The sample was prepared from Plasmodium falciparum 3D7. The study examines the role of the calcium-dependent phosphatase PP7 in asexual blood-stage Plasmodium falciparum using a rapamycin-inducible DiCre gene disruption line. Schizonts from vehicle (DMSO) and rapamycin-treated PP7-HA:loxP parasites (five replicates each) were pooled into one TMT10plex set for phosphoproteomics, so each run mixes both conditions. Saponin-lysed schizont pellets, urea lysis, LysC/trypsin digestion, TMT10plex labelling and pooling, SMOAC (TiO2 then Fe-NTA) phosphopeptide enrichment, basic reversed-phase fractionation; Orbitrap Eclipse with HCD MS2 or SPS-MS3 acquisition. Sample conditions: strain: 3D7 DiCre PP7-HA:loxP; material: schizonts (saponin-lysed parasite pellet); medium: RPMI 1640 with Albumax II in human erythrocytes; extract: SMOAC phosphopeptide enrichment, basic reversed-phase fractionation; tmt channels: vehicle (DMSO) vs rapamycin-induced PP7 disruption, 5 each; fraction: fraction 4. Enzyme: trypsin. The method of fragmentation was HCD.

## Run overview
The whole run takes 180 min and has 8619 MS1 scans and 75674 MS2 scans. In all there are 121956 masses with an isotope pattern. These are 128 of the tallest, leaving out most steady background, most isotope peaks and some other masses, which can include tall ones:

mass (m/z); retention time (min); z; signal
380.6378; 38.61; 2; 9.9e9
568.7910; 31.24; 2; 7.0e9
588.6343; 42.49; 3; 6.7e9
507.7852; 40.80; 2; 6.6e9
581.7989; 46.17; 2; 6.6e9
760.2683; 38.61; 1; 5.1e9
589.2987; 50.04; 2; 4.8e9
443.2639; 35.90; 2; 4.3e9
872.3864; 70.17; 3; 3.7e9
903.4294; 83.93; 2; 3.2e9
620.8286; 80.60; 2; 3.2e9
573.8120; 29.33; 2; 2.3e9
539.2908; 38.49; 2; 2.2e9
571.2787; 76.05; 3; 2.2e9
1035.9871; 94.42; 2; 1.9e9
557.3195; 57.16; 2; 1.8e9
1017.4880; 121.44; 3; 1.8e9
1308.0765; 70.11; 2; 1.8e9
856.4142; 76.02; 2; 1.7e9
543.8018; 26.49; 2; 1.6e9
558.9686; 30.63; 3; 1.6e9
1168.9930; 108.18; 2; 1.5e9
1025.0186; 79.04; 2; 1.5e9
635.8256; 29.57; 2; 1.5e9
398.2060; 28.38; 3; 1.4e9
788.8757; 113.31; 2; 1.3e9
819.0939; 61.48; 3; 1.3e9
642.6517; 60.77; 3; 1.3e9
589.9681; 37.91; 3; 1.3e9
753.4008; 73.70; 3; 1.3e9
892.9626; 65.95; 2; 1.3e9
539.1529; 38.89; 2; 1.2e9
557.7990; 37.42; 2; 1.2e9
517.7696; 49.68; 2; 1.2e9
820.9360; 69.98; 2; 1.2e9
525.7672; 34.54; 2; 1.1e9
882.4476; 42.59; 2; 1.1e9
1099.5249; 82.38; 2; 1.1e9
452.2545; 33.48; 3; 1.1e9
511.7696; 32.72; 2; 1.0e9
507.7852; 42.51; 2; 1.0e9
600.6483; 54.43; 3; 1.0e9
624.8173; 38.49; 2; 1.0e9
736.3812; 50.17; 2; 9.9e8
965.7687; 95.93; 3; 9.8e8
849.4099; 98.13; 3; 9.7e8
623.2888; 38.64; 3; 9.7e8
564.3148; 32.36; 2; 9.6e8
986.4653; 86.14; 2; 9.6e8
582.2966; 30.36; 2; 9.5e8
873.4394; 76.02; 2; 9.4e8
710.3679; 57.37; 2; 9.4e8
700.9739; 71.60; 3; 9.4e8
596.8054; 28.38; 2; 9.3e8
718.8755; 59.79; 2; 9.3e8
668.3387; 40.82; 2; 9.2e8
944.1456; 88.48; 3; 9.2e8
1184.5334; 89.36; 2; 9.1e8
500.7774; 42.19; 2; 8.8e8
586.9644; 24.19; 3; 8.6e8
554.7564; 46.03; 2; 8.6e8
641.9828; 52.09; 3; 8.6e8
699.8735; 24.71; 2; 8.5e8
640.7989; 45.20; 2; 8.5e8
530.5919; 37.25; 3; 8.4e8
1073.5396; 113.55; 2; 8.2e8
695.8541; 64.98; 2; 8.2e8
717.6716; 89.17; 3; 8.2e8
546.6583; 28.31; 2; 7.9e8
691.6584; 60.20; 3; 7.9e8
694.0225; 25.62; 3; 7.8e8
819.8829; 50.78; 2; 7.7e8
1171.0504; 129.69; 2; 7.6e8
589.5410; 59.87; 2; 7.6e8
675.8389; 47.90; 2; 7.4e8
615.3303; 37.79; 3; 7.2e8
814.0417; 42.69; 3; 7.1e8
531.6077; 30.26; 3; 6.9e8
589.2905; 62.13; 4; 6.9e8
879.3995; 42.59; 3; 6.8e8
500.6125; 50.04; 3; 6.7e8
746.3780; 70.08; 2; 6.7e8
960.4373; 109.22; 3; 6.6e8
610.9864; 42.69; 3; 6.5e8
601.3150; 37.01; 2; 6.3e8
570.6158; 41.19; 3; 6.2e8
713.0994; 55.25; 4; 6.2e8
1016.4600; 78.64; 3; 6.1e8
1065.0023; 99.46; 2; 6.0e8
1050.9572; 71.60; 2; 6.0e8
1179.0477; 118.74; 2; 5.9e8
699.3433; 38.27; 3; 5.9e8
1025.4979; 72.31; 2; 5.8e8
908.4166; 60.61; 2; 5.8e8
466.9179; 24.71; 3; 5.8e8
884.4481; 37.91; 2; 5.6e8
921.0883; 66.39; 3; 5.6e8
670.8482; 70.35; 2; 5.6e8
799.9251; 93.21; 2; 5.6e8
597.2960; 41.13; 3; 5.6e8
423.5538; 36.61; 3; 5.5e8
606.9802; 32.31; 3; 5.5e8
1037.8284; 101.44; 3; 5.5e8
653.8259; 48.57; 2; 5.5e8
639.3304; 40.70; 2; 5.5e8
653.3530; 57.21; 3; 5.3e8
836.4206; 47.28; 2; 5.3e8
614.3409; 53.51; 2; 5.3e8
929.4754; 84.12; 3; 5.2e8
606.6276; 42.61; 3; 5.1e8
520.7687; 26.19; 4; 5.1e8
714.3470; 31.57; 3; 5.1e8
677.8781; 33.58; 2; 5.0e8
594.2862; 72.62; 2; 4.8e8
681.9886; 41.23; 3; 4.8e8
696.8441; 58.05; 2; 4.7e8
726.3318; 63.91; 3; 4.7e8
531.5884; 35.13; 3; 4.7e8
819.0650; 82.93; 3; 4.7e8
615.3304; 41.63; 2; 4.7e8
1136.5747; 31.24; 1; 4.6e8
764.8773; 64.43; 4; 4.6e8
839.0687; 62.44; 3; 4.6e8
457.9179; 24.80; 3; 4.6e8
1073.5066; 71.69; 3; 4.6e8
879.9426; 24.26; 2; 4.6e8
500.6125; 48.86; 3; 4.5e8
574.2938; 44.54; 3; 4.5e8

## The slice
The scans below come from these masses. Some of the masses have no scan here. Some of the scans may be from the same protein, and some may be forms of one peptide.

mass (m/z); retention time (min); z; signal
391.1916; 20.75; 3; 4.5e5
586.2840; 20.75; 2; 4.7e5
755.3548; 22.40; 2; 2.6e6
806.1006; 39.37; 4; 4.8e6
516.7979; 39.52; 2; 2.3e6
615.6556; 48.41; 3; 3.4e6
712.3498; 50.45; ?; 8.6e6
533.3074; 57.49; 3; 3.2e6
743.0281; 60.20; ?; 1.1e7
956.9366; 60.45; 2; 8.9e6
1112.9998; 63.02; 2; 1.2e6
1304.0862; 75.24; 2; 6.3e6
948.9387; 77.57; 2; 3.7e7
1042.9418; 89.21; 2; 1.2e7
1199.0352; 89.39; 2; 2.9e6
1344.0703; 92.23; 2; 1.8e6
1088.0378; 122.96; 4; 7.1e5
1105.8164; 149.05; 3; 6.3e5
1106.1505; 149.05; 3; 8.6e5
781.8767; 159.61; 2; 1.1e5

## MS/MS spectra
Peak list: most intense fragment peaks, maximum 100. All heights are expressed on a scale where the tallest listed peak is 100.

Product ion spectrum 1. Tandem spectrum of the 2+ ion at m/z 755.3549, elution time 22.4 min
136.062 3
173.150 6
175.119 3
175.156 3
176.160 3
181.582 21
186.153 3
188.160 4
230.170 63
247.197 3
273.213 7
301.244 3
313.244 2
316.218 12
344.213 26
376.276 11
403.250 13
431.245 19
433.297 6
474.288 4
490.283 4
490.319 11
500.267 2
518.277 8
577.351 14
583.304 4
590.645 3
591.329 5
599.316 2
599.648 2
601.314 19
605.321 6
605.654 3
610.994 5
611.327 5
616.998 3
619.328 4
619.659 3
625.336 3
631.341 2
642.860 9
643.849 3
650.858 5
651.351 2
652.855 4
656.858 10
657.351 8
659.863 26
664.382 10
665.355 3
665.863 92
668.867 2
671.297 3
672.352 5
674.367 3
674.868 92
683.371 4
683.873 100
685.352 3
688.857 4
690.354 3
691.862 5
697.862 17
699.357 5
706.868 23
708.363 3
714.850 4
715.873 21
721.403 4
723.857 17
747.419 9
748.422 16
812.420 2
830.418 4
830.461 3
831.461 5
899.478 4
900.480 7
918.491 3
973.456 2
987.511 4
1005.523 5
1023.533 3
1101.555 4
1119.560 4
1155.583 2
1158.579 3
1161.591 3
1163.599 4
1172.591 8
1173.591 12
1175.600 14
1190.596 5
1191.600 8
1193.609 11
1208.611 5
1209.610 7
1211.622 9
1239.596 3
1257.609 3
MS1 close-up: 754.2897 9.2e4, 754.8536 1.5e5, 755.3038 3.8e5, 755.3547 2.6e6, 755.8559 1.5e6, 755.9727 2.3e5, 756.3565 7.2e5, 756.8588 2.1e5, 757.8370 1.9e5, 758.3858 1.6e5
Candidate: (+229.16)-NSST(+79.97)M(+15.99)SSGGK(+229.16), probability 80%; or (+229.16)-NSSTM(+15.99)S(+79.97)SGGK(+229.16), probability 15%
Localization is not certain.
Ions assigned (top candidate): intact tag at 230.170; b1 at 344.213; b2 at 431.245; b4-H3PO4 at 601.314; y4 at 577.351; a2 at 403.250; a1 at 316.218; y1 at 376.276; y3 at 490.319; y5 at 664.382; y6-CH4SO at 747.419; b3 at 518.277; y2 at 433.297; a3 at 490.283; b3-H2O at 500.267

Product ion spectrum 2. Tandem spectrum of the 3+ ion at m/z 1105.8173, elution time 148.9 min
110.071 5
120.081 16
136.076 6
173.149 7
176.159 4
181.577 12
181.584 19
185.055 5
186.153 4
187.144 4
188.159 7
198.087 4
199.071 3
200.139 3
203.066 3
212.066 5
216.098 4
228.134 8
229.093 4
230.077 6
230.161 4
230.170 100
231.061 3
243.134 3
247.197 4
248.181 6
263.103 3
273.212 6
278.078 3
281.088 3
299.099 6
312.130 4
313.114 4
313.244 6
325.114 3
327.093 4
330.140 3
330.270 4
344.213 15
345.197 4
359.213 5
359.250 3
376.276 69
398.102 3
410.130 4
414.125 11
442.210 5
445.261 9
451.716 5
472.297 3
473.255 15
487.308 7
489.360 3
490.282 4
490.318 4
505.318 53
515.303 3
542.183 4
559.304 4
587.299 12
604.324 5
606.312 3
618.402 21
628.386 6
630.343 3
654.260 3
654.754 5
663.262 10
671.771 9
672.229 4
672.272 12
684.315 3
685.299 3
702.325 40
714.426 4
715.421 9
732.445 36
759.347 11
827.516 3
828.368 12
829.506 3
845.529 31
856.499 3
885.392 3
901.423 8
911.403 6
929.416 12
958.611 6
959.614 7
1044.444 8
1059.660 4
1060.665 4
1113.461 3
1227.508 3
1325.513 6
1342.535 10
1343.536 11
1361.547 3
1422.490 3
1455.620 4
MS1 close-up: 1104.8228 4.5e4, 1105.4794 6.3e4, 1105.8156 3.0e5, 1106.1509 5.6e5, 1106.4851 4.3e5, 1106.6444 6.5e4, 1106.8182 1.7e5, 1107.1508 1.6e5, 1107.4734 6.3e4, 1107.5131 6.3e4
Candidate: (+229.16)-NENDGS(+79.97)TDS(+79.97)NDLFDDNNTIINIEK(+229.16), probability 80%; or (+229.16)-NENDGST(+79.97)DS(+79.97)NDLFDDNNTIINIEK(+229.16), probability 15%
Localization is not certain.
Ions assigned (top candidate): intact tag at 230.170; y1 at 376.276; y2 at 505.318; b4 at 702.325; y4 at 732.445; y5 at 845.529; y3 at 618.402; F immonium at 120.081; b1 at 344.213; b2 at 473.255; b7-H3PO4 at 929.416; b6-H3PO4 at 828.368; b3 at 587.299; b5 at 759.347; y4-NH3 at 715.421; a2 at 445.261; internal IN at 228.134; b8-H3PO4 at 1044.444; y6+i at 959.614; y2-H2O at 487.308; internal ND at 230.077; y6 at 958.611; internal NT at 216.098; internal NNT-H2O at 312.130; internal NN at 229.093; y7+i at 1060.665; internal NT-H2O at 198.087; y7 at 1059.660; a3 at 559.304; internal IN-CO at 200.139; internal NNT at 330.140; b4-NH3 at 685.299; internal IE at 243.134; internal DD at 231.061; internal DD-CO at 203.066; internal FD at 263.103; y5-H2O at 827.516; y1-NH3 at 359.250; b4-H2O at 684.315

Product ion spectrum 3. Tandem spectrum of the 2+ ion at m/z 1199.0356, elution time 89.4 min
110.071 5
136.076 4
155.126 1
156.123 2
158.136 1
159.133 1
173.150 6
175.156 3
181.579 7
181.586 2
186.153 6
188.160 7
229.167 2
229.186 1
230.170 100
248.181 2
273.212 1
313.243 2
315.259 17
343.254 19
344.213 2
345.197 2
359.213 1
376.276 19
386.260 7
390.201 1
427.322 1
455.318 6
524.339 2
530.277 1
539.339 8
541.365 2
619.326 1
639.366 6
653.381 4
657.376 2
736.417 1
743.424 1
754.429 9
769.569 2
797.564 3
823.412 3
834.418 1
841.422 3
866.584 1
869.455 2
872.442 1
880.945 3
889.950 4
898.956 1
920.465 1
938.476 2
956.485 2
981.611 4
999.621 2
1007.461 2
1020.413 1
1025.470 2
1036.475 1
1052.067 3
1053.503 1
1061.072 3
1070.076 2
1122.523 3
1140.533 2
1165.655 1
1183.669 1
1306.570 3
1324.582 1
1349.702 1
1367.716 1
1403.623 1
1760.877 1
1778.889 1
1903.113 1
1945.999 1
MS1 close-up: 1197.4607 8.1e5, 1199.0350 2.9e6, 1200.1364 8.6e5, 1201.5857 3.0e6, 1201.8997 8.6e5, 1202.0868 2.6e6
Candidate: (+229.16)-LPK(+229.16)S(+79.97)DS(+79.97)DS(+79.97)DTNYK(+229.16), probability 95%
Ions assigned: intact tag at 230.170; b1 at 343.254; y1 at 376.276; a1 at 315.259; y4 at 754.429; y2 at 539.339; y3 at 653.381; b5-H3PO4 at 981.611; Y immonium at 136.076; b3 at 797.564; y6-H3PO4 at 938.476; a3 at 769.569; y5 at 869.455; y7-H3PO4 at 1053.503; y4-H2O at 736.417; b4-H3PO4 at 866.584

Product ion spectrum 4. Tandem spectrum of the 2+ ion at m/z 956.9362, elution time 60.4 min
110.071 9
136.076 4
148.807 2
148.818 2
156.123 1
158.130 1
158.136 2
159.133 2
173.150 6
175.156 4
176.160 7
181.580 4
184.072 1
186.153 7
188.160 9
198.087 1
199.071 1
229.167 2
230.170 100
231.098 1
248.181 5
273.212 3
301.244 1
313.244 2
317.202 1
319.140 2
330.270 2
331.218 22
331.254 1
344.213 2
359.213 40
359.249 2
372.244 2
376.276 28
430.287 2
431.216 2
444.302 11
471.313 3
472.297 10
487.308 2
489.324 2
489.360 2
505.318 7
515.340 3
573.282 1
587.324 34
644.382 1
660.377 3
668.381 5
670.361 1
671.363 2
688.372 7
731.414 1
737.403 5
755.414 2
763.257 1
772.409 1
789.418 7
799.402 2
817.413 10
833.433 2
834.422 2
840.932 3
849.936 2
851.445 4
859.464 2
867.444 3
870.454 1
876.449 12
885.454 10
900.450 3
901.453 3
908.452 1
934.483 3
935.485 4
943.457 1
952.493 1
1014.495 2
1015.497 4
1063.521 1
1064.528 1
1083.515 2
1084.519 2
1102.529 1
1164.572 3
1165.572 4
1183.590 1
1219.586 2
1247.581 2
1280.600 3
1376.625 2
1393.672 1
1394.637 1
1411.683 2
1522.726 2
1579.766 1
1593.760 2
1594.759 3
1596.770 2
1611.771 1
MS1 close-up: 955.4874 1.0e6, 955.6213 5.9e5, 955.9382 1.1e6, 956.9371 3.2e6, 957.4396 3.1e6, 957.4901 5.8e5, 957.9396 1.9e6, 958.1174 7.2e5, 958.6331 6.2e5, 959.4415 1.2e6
Candidate: (+229.16)-EIDTEM(+15.99)NS(+79.97)YEK(+229.16), probability 99%
Ions assigned: intact tag at 230.170; b1 at 359.213; b3 at 587.324; y1 at 376.276; a1 at 331.218; a2 at 444.302; b5 at 817.413; b2 at 472.297; y2 at 505.318; a5 at 789.418; b4 at 688.372; y3 at 668.381; y4-H3PO4 at 737.403; Y immonium at 136.076; y5-H3PO4 at 851.445; a4 at 660.377; b6-CH4SO+i at 901.453; b6-CH4SO at 900.450; b7-CH4SO at 1014.495; y2-H2O at 487.308; y1-NH3 at 359.249; b5-H2O at 799.402; b4-H2O at 670.361

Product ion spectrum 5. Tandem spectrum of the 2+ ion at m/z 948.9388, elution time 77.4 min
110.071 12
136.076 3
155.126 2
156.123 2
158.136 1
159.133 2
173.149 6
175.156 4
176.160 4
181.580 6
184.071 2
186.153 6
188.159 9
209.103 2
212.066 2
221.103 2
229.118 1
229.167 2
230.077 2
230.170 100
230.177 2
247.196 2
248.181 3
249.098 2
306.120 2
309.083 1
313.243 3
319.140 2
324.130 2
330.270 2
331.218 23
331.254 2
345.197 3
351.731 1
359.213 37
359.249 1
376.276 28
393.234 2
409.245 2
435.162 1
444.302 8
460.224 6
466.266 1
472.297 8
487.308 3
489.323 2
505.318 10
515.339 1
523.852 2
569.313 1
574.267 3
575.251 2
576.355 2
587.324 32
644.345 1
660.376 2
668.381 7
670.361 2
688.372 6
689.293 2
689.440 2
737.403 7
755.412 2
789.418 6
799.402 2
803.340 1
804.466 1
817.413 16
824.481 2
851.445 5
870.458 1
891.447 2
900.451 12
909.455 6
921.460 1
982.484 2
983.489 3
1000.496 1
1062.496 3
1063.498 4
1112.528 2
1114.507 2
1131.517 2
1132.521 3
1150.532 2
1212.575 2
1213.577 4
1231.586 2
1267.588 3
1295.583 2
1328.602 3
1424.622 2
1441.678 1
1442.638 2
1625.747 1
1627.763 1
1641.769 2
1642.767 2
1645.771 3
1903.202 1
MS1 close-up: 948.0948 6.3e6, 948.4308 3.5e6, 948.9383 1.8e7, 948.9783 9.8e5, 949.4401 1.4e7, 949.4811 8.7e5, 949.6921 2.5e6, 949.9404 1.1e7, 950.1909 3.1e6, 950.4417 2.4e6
Relative to scan 4, this peptide measures about 15.99 Da lighter. Shared peaks include that scan's b1, b2, b3, b4, b5, y1, y2 and y3.
Candidate: (+229.16)-EIDTEMNS(+79.97)YEK(+229.16), probability 99%
Ions assigned: intact tag at 230.170; b1 at 359.213; b3 at 587.324; y1 at 376.276; a1 at 331.218; b5 at 817.413; y2 at 505.318; b2 at 472.297; a2 at 444.302; y4-H3PO4 at 737.403; y3 at 668.381; b4 at 688.372; a5 at 789.418; y5-H3PO4 at 851.445; b7 at 1062.496; b8-H3PO4+i at 1132.521; y2-H2O at 487.308; Y immonium at 136.076; b5-H2O at 799.402; a4 at 660.376; b4-H2O at 670.361; b8-H3PO4 at 1131.517; y8-H3PO4 at 1212.575; y6-H3PO4 at 982.484; internal ID at 229.118; b3-H2O at 569.313; y1-NH3 at 359.249

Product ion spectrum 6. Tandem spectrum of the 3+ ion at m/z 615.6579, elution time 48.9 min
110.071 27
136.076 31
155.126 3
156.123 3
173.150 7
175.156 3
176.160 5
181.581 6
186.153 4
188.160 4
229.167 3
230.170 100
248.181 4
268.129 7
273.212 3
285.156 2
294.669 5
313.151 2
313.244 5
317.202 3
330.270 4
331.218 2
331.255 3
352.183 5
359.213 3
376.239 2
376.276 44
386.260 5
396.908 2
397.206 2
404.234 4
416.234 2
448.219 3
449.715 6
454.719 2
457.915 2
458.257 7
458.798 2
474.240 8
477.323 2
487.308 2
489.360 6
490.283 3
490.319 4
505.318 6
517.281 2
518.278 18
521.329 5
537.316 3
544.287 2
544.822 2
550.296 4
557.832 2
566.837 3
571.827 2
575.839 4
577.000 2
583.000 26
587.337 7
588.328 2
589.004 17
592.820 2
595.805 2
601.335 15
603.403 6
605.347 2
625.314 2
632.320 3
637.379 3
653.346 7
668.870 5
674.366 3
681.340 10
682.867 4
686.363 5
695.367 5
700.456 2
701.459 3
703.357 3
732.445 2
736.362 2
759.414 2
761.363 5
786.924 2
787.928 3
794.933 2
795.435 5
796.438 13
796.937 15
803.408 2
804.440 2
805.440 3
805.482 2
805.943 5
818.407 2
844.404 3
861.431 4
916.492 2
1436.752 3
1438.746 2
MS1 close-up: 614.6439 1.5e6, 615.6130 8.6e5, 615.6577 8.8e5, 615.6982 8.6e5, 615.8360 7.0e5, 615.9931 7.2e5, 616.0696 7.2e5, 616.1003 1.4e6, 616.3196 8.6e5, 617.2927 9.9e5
Candidate: (+229.16)-EDK(+229.16)LES(+79.97)NDK(+229.16), probability 99%
Ions assigned: intact tag at 230.170; y1 at 376.276; prec-H3PO4^3 at 583.000; b2 at 474.240; y3-H2O at 587.337; y7^2 at 686.363; y7-H3PO4^2 at 637.379; y4-H3PO4 at 674.366; b1 at 359.213; b5^2 at 537.316; y3 at 605.347; y5-H3PO4 at 803.408; a1 at 331.218; y6-H3PO4 at 916.492; y7^3 at 457.915; b6-H3PO4^2 at 571.827

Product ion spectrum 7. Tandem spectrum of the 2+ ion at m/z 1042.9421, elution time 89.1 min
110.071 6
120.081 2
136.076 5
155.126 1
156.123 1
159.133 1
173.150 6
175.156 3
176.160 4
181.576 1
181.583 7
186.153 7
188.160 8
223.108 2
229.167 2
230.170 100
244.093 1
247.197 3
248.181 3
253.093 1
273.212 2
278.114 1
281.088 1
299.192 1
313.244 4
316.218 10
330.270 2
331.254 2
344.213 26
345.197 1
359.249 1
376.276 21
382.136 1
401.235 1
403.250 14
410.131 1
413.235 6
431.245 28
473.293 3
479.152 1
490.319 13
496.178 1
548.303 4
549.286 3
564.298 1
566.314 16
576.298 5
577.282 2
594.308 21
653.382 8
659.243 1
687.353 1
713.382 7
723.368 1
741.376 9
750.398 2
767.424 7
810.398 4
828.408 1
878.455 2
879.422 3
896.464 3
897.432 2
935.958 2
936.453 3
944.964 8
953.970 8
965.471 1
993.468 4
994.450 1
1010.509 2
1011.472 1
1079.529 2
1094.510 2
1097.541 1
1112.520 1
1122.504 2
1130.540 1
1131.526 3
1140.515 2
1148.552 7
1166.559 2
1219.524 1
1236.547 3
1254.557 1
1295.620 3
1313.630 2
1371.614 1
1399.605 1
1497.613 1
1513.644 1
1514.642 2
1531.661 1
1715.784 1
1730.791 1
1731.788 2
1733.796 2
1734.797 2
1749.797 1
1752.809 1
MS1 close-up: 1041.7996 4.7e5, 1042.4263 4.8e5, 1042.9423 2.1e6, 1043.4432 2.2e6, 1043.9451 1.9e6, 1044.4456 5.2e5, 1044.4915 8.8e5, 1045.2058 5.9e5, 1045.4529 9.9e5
Candidate: (+229.16)-NSYFS(+79.97)S(+79.97)NENYNK(+229.16), probability 99%
Ions assigned: intact tag at 230.170; b2 at 431.245; b1 at 344.213; y1 at 376.276; b3 at 594.308; a3 at 566.314; a2 at 403.250; y2 at 490.319; a1 at 316.218; b4 at 741.376; y3 at 653.382; a4 at 713.382; y4 at 767.424; b2-H2O at 413.235; b3-H2O at 576.298; Y immonium at 136.076; b5-H3PO4 at 810.398; y2-NH3 at 473.293; y5 at 896.464; y4-NH3 at 750.398; y5-H2O at 878.455; y6 at 1010.509; F immonium at 120.081; b3-NH3 at 577.282; y7-H3PO4 at 1079.529; internal NE at 244.093; b4-H2O at 723.368; y1-NH3 at 359.249; internal NY at 278.114

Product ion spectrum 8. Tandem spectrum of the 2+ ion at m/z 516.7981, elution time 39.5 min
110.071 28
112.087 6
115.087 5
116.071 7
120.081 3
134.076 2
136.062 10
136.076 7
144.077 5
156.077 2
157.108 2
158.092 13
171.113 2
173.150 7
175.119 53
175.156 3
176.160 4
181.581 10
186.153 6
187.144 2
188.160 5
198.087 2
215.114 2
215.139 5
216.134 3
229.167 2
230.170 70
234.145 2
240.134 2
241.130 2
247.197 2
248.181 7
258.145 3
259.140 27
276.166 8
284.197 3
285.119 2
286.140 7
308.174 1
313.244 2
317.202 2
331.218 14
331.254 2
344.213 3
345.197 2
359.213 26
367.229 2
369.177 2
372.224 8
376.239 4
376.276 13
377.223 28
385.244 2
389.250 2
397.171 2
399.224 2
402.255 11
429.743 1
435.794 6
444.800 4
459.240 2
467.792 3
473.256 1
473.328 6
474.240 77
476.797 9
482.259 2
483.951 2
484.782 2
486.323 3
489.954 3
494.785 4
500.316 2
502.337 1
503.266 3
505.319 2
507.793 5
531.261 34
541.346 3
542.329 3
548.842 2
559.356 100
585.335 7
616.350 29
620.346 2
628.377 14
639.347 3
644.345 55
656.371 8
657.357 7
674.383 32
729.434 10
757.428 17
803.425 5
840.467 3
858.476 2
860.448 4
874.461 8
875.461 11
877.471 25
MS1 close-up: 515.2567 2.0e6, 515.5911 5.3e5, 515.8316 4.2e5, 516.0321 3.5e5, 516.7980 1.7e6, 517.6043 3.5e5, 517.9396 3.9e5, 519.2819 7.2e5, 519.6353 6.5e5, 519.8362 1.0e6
Candidate: not identified

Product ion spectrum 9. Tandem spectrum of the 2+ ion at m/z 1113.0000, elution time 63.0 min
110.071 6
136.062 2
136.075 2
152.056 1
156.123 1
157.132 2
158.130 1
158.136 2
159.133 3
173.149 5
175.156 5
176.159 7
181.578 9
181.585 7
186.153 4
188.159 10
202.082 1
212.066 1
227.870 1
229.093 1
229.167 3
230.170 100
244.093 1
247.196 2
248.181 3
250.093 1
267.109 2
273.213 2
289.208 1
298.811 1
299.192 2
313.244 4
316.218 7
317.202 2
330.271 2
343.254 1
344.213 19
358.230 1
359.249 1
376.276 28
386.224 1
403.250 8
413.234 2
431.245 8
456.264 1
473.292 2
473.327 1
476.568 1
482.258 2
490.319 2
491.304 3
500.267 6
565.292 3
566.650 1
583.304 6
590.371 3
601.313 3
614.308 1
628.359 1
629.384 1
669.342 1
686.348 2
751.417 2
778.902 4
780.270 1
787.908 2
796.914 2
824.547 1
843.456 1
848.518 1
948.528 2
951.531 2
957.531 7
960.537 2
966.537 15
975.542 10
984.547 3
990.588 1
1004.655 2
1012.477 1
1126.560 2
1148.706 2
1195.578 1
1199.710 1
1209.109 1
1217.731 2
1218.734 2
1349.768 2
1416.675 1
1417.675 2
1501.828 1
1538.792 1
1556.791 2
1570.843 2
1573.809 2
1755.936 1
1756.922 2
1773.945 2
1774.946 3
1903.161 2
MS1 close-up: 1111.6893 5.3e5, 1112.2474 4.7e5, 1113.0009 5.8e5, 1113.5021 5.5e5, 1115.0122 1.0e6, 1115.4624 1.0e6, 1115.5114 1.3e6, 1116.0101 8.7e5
Candidate: (+229.16)-NSS(+79.97)T(+79.97)MS(+79.97)SGGK(+229.16)VDK(+229.16), probability 75%; or none of these, probability 25%
Ions assigned: intact tag at 230.170; y1 at 376.276; b1 at 344.213; a2 at 403.250; b2 at 431.245; a1 at 316.218; b3-H3PO4 at 500.267; y3 at 590.371; y2 at 491.304; b2-H2O at 413.234; y8-H3PO4+i at 1218.734; y5 at 1004.655; y7 at 1148.706; y8-H3PO4 at 1217.731; y2-H2O at 473.292; y1-NH3 at 359.249; internal GK(+229.16)VD at 629.384; internal SGG at 202.082

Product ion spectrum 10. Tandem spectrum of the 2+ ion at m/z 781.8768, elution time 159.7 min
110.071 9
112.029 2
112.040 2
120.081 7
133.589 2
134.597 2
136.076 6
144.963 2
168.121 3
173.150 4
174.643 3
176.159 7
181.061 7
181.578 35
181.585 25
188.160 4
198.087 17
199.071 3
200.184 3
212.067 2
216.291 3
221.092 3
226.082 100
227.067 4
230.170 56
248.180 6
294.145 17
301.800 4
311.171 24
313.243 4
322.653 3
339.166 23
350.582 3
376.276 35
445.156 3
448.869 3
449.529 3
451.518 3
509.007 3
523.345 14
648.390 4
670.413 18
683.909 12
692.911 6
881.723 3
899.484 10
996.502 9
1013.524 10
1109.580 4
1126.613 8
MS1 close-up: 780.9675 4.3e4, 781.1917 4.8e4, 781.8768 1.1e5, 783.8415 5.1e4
Candidate: (+42.01)-S(+79.97)NILNNDFFK(+229.16), probability 99%
Ions assigned: b2-H3PO4 at 226.082; intact tag at 230.170; y1 at 376.276; b3-H3PO4 at 339.166; y3 at 670.413; y2 at 523.345; y6 at 1013.524; y5 at 899.484; y6-NH3 at 996.502; y7 at 1126.613; F immonium at 120.081; y7-NH3 at 1109.580

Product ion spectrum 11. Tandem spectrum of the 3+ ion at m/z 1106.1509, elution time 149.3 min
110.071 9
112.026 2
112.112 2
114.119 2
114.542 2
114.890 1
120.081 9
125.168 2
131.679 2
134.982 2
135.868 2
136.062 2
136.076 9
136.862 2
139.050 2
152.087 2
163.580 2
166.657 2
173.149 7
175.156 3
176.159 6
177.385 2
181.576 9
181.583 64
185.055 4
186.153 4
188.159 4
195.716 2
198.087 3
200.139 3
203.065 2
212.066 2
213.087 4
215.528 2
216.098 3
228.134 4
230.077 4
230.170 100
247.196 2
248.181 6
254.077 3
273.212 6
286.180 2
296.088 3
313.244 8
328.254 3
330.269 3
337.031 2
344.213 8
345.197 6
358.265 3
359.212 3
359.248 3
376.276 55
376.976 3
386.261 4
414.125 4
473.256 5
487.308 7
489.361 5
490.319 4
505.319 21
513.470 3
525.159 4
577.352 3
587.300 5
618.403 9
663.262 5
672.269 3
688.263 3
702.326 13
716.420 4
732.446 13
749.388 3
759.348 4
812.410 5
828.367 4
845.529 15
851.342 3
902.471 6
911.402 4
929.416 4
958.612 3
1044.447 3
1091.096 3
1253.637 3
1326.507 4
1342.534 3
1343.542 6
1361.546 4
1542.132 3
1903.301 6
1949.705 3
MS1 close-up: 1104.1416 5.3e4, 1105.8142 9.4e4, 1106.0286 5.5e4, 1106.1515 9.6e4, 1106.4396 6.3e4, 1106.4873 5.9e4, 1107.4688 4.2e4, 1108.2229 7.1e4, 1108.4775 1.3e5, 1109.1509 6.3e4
Candidate: (+229.16)-NENDGS(+79.97)TDS(+79.97)NDLFDDNNTIINIEK(+229.16) selected as M+1, probability 40%; or (+229.16)-NENDGST(+79.97)DS(+79.97)NDLFDDNNTIINIEK(+229.16) selected as M+1, probability 20%; or (+229.16)-NENDGS(+79.97)TDSNDLFDDNNT(+79.97)IINIEK(+229.16) selected as M+1, probability 20%; or (+229.16)-NENDGST(+79.97)DSNDLFDDNNT(+79.97)IINIEK(+229.16) selected as M+1, probability 10%
Localization is not certain.
Ions assigned (top candidate): intact tag at 230.170; y1 at 376.276; y2 at 505.319; y5 at 845.529; b4 at 702.326; y4 at 732.446; F immonium at 120.081; y3 at 618.403; b1 at 344.213; y2-H2O at 487.308; b3 at 587.300; b2 at 473.256; b5 at 759.348; b7-H3PO4 at 929.416; b6-H3PO4 at 828.367; b8-H3PO4 at 1044.447; y6 at 958.612; y1-NH3 at 359.248; y1-H2O at 358.265

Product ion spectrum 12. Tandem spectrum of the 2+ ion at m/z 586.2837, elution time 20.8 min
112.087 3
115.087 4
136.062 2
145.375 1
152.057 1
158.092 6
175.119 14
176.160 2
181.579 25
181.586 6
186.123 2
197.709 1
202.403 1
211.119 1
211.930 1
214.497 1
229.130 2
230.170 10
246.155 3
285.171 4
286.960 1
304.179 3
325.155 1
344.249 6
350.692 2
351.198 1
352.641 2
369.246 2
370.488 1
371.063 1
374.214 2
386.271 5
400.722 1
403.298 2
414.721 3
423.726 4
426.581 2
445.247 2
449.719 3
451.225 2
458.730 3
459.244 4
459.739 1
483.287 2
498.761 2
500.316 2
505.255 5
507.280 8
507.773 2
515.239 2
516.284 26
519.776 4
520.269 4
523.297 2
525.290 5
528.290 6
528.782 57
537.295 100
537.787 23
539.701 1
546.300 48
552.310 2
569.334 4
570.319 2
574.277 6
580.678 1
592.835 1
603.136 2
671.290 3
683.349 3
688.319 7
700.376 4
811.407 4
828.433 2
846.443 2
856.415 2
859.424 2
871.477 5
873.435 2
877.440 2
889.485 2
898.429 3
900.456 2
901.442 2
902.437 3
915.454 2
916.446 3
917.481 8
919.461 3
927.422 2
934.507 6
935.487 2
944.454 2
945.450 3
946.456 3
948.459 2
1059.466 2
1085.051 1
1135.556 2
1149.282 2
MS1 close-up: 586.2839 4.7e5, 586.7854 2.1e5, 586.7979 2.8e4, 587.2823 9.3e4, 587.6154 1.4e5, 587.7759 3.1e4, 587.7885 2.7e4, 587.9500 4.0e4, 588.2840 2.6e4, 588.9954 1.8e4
Candidate: (+229.16)-RNS(+79.97)MQAR, probability 99%
Ions assigned: prec-H3PO4^2 at 537.295; y1 at 175.119; intact tag at 230.170; y6-H3PO4 at 688.319; y5-H3PO4 at 574.277; y1-NH3 at 158.092; y4 at 505.255; b1 at 386.271; b3-H3PO4 at 569.334; b4-H3PO4 at 700.376; R-NH3 immonium at 112.087; b5-H3PO4^2 at 414.721; y2 at 246.155; b5-H3PO4 at 828.433; y3 at 374.214; b2-NH3 at 483.287; b2 at 500.316; y2-NH3 at 229.130; b4-H3PO4^2 at 350.692

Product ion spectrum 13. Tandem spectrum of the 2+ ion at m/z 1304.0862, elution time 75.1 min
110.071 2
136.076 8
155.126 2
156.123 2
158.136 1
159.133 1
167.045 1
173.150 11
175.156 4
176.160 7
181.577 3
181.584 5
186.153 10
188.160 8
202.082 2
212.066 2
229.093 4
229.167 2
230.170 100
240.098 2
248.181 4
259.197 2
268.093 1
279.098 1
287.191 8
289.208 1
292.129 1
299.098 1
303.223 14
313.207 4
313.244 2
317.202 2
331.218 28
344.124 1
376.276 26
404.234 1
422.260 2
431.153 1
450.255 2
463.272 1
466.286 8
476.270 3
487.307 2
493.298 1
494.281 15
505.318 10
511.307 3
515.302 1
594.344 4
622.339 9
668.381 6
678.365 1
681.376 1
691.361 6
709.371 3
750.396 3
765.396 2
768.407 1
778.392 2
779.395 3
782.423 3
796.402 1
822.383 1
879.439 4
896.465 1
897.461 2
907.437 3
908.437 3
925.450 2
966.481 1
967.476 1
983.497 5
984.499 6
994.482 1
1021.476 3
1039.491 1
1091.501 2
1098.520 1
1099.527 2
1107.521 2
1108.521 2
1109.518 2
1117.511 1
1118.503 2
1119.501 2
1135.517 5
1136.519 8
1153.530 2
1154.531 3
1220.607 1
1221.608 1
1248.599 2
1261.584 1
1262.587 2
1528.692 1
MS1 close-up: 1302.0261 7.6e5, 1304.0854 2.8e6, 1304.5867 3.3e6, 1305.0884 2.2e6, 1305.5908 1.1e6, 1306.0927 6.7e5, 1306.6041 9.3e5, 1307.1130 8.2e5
Candidate: (+229.16)-TYQSSENNIY(+79.97)DSNNYEK(+229.16), probability 90%; or (+229.16)-TYQSS(+79.97)ENNIYDSNNYEK(+229.16), probability 10%
Localization is not certain.
Ions assigned (top candidate): intact tag at 230.170; b1 at 331.218; y1 at 376.276; b2 at 494.281; a1 at 303.223; y2 at 505.318; b3 at 622.339; a2 at 466.286; Y immonium at 136.076; y3 at 668.381; y6+i at 984.499; b4-H2O at 691.361; y6 at 983.497; b8-H2O at 1135.517; y5-NH3 at 879.439; a3 at 594.344; internal NN at 229.093; y4 at 782.423; b4 at 709.371; b7-H2O at 1021.476; b2-H2O at 476.270; b6-H2O+i at 908.437; b6-H2O at 907.437; y2-H2O at 487.307; b5-H2O at 778.392; internal SN at 202.082; b8 at 1153.530; y4-NH3 at 765.396; b6 at 925.450; b9-H2O at 1248.599; y7 at 1098.520; a5 at 768.407; b7 at 1039.491; y5 at 896.465; internal YQ at 292.129; b5 at 796.402; a4 at 681.376; y6-NH3+i at 967.476; y6-NH3 at 966.481; internal DSNN at 431.153

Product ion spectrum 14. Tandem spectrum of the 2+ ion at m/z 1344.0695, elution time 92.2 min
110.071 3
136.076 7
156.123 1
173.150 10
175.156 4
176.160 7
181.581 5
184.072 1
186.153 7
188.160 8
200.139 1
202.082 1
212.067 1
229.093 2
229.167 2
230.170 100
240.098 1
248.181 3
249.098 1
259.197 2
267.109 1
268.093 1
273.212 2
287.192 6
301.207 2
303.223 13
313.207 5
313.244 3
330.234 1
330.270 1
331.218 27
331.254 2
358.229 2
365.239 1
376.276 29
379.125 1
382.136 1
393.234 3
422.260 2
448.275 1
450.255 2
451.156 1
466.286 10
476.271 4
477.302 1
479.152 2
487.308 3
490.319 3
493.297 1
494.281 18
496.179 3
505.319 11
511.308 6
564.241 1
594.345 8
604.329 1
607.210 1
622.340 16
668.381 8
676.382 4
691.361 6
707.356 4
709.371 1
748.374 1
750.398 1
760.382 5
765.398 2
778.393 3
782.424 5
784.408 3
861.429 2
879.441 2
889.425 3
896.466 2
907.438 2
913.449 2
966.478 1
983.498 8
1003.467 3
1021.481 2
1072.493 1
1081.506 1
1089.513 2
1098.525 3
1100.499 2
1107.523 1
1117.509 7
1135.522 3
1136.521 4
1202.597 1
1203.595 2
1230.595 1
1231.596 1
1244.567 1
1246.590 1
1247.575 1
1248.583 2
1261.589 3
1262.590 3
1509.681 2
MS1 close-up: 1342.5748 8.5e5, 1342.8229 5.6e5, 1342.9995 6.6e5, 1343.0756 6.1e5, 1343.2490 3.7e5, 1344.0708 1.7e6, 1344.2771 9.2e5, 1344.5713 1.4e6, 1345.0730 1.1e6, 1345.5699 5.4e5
Against scan 13, the neutral mass is about 79.97 Da heavier. The peaks in common include that scan's b4, y1, y2, y3, y4, y5, y6 and y7.
Candidate: (+229.16)-TYQSS(+79.97)ENNIY(+79.97)DSNNYEK(+229.16), probability 85%; or (+229.16)-TYQS(+79.97)SENNIY(+79.97)DSNNYEK(+229.16), probability 10%
Localization is not certain.
Ions assigned (top candidate): intact tag at 230.170; y1 at 376.276; b1 at 331.218; b2 at 494.281; b3 at 622.340; a1 at 303.223; y2 at 505.319; a2 at 466.286; a3 at 594.345; y3 at 668.381; y6 at 983.498; Y immonium at 136.076; b4-H2O at 691.361; y4 at 782.424; b2-H2O at 476.271; b8-H3PO4+i at 1136.521; b8-H3PO4 at 1135.522; y2-H2O at 487.308; b5-H3PO4 at 778.393; y7 at 1098.525; internal NN at 229.093; b6-H3PO4 at 907.438; y5 at 896.466; y5-NH3 at 879.441; b7-H3PO4 at 1021.481; y4-NH3 at 765.398; b4 at 709.371; y7-NH3 at 1081.506; internal SN-H2O at 184.072; internal SN at 202.082; y6-NH3 at 966.478; b3-H2O at 604.329

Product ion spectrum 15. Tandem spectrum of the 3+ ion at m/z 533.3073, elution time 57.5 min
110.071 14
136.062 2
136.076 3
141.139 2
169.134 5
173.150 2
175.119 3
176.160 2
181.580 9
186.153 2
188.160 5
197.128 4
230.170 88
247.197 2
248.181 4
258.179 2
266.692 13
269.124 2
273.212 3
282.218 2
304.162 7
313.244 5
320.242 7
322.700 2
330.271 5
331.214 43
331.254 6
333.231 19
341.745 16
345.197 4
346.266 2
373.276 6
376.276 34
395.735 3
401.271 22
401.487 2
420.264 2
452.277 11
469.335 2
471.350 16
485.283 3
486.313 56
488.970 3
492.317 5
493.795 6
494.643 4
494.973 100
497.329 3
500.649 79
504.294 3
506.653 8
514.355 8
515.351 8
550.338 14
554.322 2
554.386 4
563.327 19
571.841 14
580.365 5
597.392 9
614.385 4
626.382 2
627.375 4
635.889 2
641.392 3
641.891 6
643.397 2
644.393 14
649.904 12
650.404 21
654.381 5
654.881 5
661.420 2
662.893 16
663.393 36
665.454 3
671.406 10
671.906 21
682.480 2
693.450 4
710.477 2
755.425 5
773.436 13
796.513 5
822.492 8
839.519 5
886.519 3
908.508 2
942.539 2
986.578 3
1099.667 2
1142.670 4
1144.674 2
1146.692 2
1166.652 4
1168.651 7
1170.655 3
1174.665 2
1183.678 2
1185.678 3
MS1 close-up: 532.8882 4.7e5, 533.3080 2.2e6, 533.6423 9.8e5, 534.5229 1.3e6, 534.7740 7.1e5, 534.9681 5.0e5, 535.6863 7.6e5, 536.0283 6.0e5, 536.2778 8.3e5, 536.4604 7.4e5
Candidate: unknown

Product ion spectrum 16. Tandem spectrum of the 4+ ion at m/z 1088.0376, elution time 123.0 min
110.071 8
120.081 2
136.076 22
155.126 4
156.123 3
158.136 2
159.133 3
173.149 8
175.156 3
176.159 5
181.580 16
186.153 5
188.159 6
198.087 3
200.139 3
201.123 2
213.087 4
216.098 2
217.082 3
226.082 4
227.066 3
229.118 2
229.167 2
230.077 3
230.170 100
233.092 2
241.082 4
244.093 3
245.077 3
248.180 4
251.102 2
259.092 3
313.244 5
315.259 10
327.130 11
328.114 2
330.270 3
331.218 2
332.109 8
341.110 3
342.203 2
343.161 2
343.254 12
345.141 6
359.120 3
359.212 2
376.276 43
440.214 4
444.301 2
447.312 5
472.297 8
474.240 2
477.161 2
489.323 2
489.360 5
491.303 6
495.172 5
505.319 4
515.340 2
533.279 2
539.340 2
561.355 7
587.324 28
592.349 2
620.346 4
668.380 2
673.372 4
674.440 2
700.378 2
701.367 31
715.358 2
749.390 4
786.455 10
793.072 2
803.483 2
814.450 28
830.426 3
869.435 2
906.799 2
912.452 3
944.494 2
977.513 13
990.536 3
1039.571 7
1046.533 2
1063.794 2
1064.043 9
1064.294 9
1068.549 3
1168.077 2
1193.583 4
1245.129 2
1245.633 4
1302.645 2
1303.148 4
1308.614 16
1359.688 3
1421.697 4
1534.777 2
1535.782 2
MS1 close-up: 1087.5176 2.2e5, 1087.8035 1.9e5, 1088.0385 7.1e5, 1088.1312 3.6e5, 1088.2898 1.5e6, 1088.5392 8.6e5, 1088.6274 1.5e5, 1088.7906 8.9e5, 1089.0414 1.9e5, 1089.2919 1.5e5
Candidate: (+229.16)-IEDNIYSEDLLIDNEEK(+229.16)YES(+79.97)EK(+229.16)YEEDK(+229.16), probability 95%; or (+229.16)-IEDNIYSEDLLIDNEEK(+229.16)Y(+79.97)ESEK(+229.16)YEEDK(+229.16), probability 5%
Localization is not certain.
Ions assigned (top candidate): intact tag at 230.170; y1 at 376.276; b4 at 701.367; b5 at 814.450; b3 at 587.324; Y immonium at 136.076; b9 at 1308.614; b6 at 977.513; b1 at 343.254; a1 at 315.259; a5 at 786.455; b2 at 472.297; internal SED at 332.109; y2 at 491.303; internal YSED at 495.172; y15-H3PO4^2+i at 1303.148; b10 at 1421.697; y3 at 620.346; y4 at 749.390; y14-H3PO4^2+i at 1245.633; b8 at 1193.583; a4 at 673.372; y5 at 912.452; internal EDN at 359.120; internal EDN-H2O at 341.110; b7-H2O at 1046.533; b11+i at 1535.782; internal DNI at 343.161; a2 at 444.301; y14-H3PO4^2 at 1245.129; b11 at 1534.777; y15-H3PO4^2 at 1302.645; internal DLL at 342.203

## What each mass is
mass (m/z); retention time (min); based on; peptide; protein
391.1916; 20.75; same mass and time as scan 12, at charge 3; (+229.16)-RNS(+79.97)MQAR; Uncharacterized protein (Q8IJ65)
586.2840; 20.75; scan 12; (+229.16)-RNS(+79.97)MQAR; Uncharacterized protein (Q8IJ65)
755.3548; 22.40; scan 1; (+229.16)-NSST(+79.97)M(+15.99)SSGGK(+229.16) (site uncertain); Uncharacterized protein (C0H577)
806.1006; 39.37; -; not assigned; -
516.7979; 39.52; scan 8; not assigned; -
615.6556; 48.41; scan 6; (+229.16)-EDK(+229.16)LES(+79.97)NDK(+229.16); Uncharacterized protein (Q8IJ65)
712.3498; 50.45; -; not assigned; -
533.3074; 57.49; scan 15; not assigned; -
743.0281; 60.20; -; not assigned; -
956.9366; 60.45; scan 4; (+229.16)-EIDTEM(+15.99)NS(+79.97)YEK(+229.16); Drug/metabolite transporter DMT1, putative (Q8IBU2)
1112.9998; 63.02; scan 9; (+229.16)-NSS(+79.97)T(+79.97)MS(+79.97)SGGK(+229.16)VDK(+229.16) (uncertain); Uncharacterized protein (C0H577), if the peptide is right
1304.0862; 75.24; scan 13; (+229.16)-TYQSSENNIY(+79.97)DSNNYEK(+229.16) (site uncertain); Uncharacterized protein (Q8IJ65)
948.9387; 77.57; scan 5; (+229.16)-EIDTEMNS(+79.97)YEK(+229.16); Drug/metabolite transporter DMT1, putative (Q8IBU2)
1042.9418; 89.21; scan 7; (+229.16)-NSYFS(+79.97)S(+79.97)NENYNK(+229.16); Uncharacterized protein (C0H577)
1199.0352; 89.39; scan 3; (+229.16)-LPK(+229.16)S(+79.97)DS(+79.97)DS(+79.97)DTNYK(+229.16); Uncharacterized protein (C0H577)
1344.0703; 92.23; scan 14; (+229.16)-TYQSS(+79.97)ENNIY(+79.97)DSNNYEK(+229.16) (site uncertain); Uncharacterized protein (Q8IJ65)
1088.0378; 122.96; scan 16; (+229.16)-IEDNIYSEDLLIDNEEK(+229.16)YES(+79.97)EK(+229.16)YEEDK(+229.16) (site uncertain); Uncharacterized protein (Q8IJ65)
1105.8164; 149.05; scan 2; (+229.16)-NENDGS(+79.97)TDS(+79.97)NDLFDDNNTIINIEK(+229.16) (site uncertain); Uncharacterized protein (Q8IJ65)
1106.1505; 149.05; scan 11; (+229.16)-NENDGS(+79.97)TDS(+79.97)NDLFDDNNTIINIEK(+229.16) selected as M+1 (site uncertain); Uncharacterized protein (Q8IJ65)
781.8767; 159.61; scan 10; (+42.01)-S(+79.97)NILNNDFFK(+229.16); Drug/metabolite transporter DMT1, putative (Q8IBU2)

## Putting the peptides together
- Scans 1, 3 and 7: 3 peptides of Uncharacterized protein (PF3D7_0930800, C0H577). These scans cover residues 3519-3528, 3777-3789 and 4083-4094 of its 4568 residues. Scan 9 may belong here too.
- Scans 2, 6, 11, 12, 13, 14 and 16: 5 peptides of Uncharacterized protein (PF3D7_1034500, Q8IJ65). These scans cover residues 600-608, 751-781 and 1128-1171 of its 1511 residues.
- Scans 4, 5 and 10: 2 peptides of Drug/metabolite transporter DMT1, putative (PF3D7_0715800, Q8IBU2). These scans cover residues 2-11 and 99-109 of its 434 residues.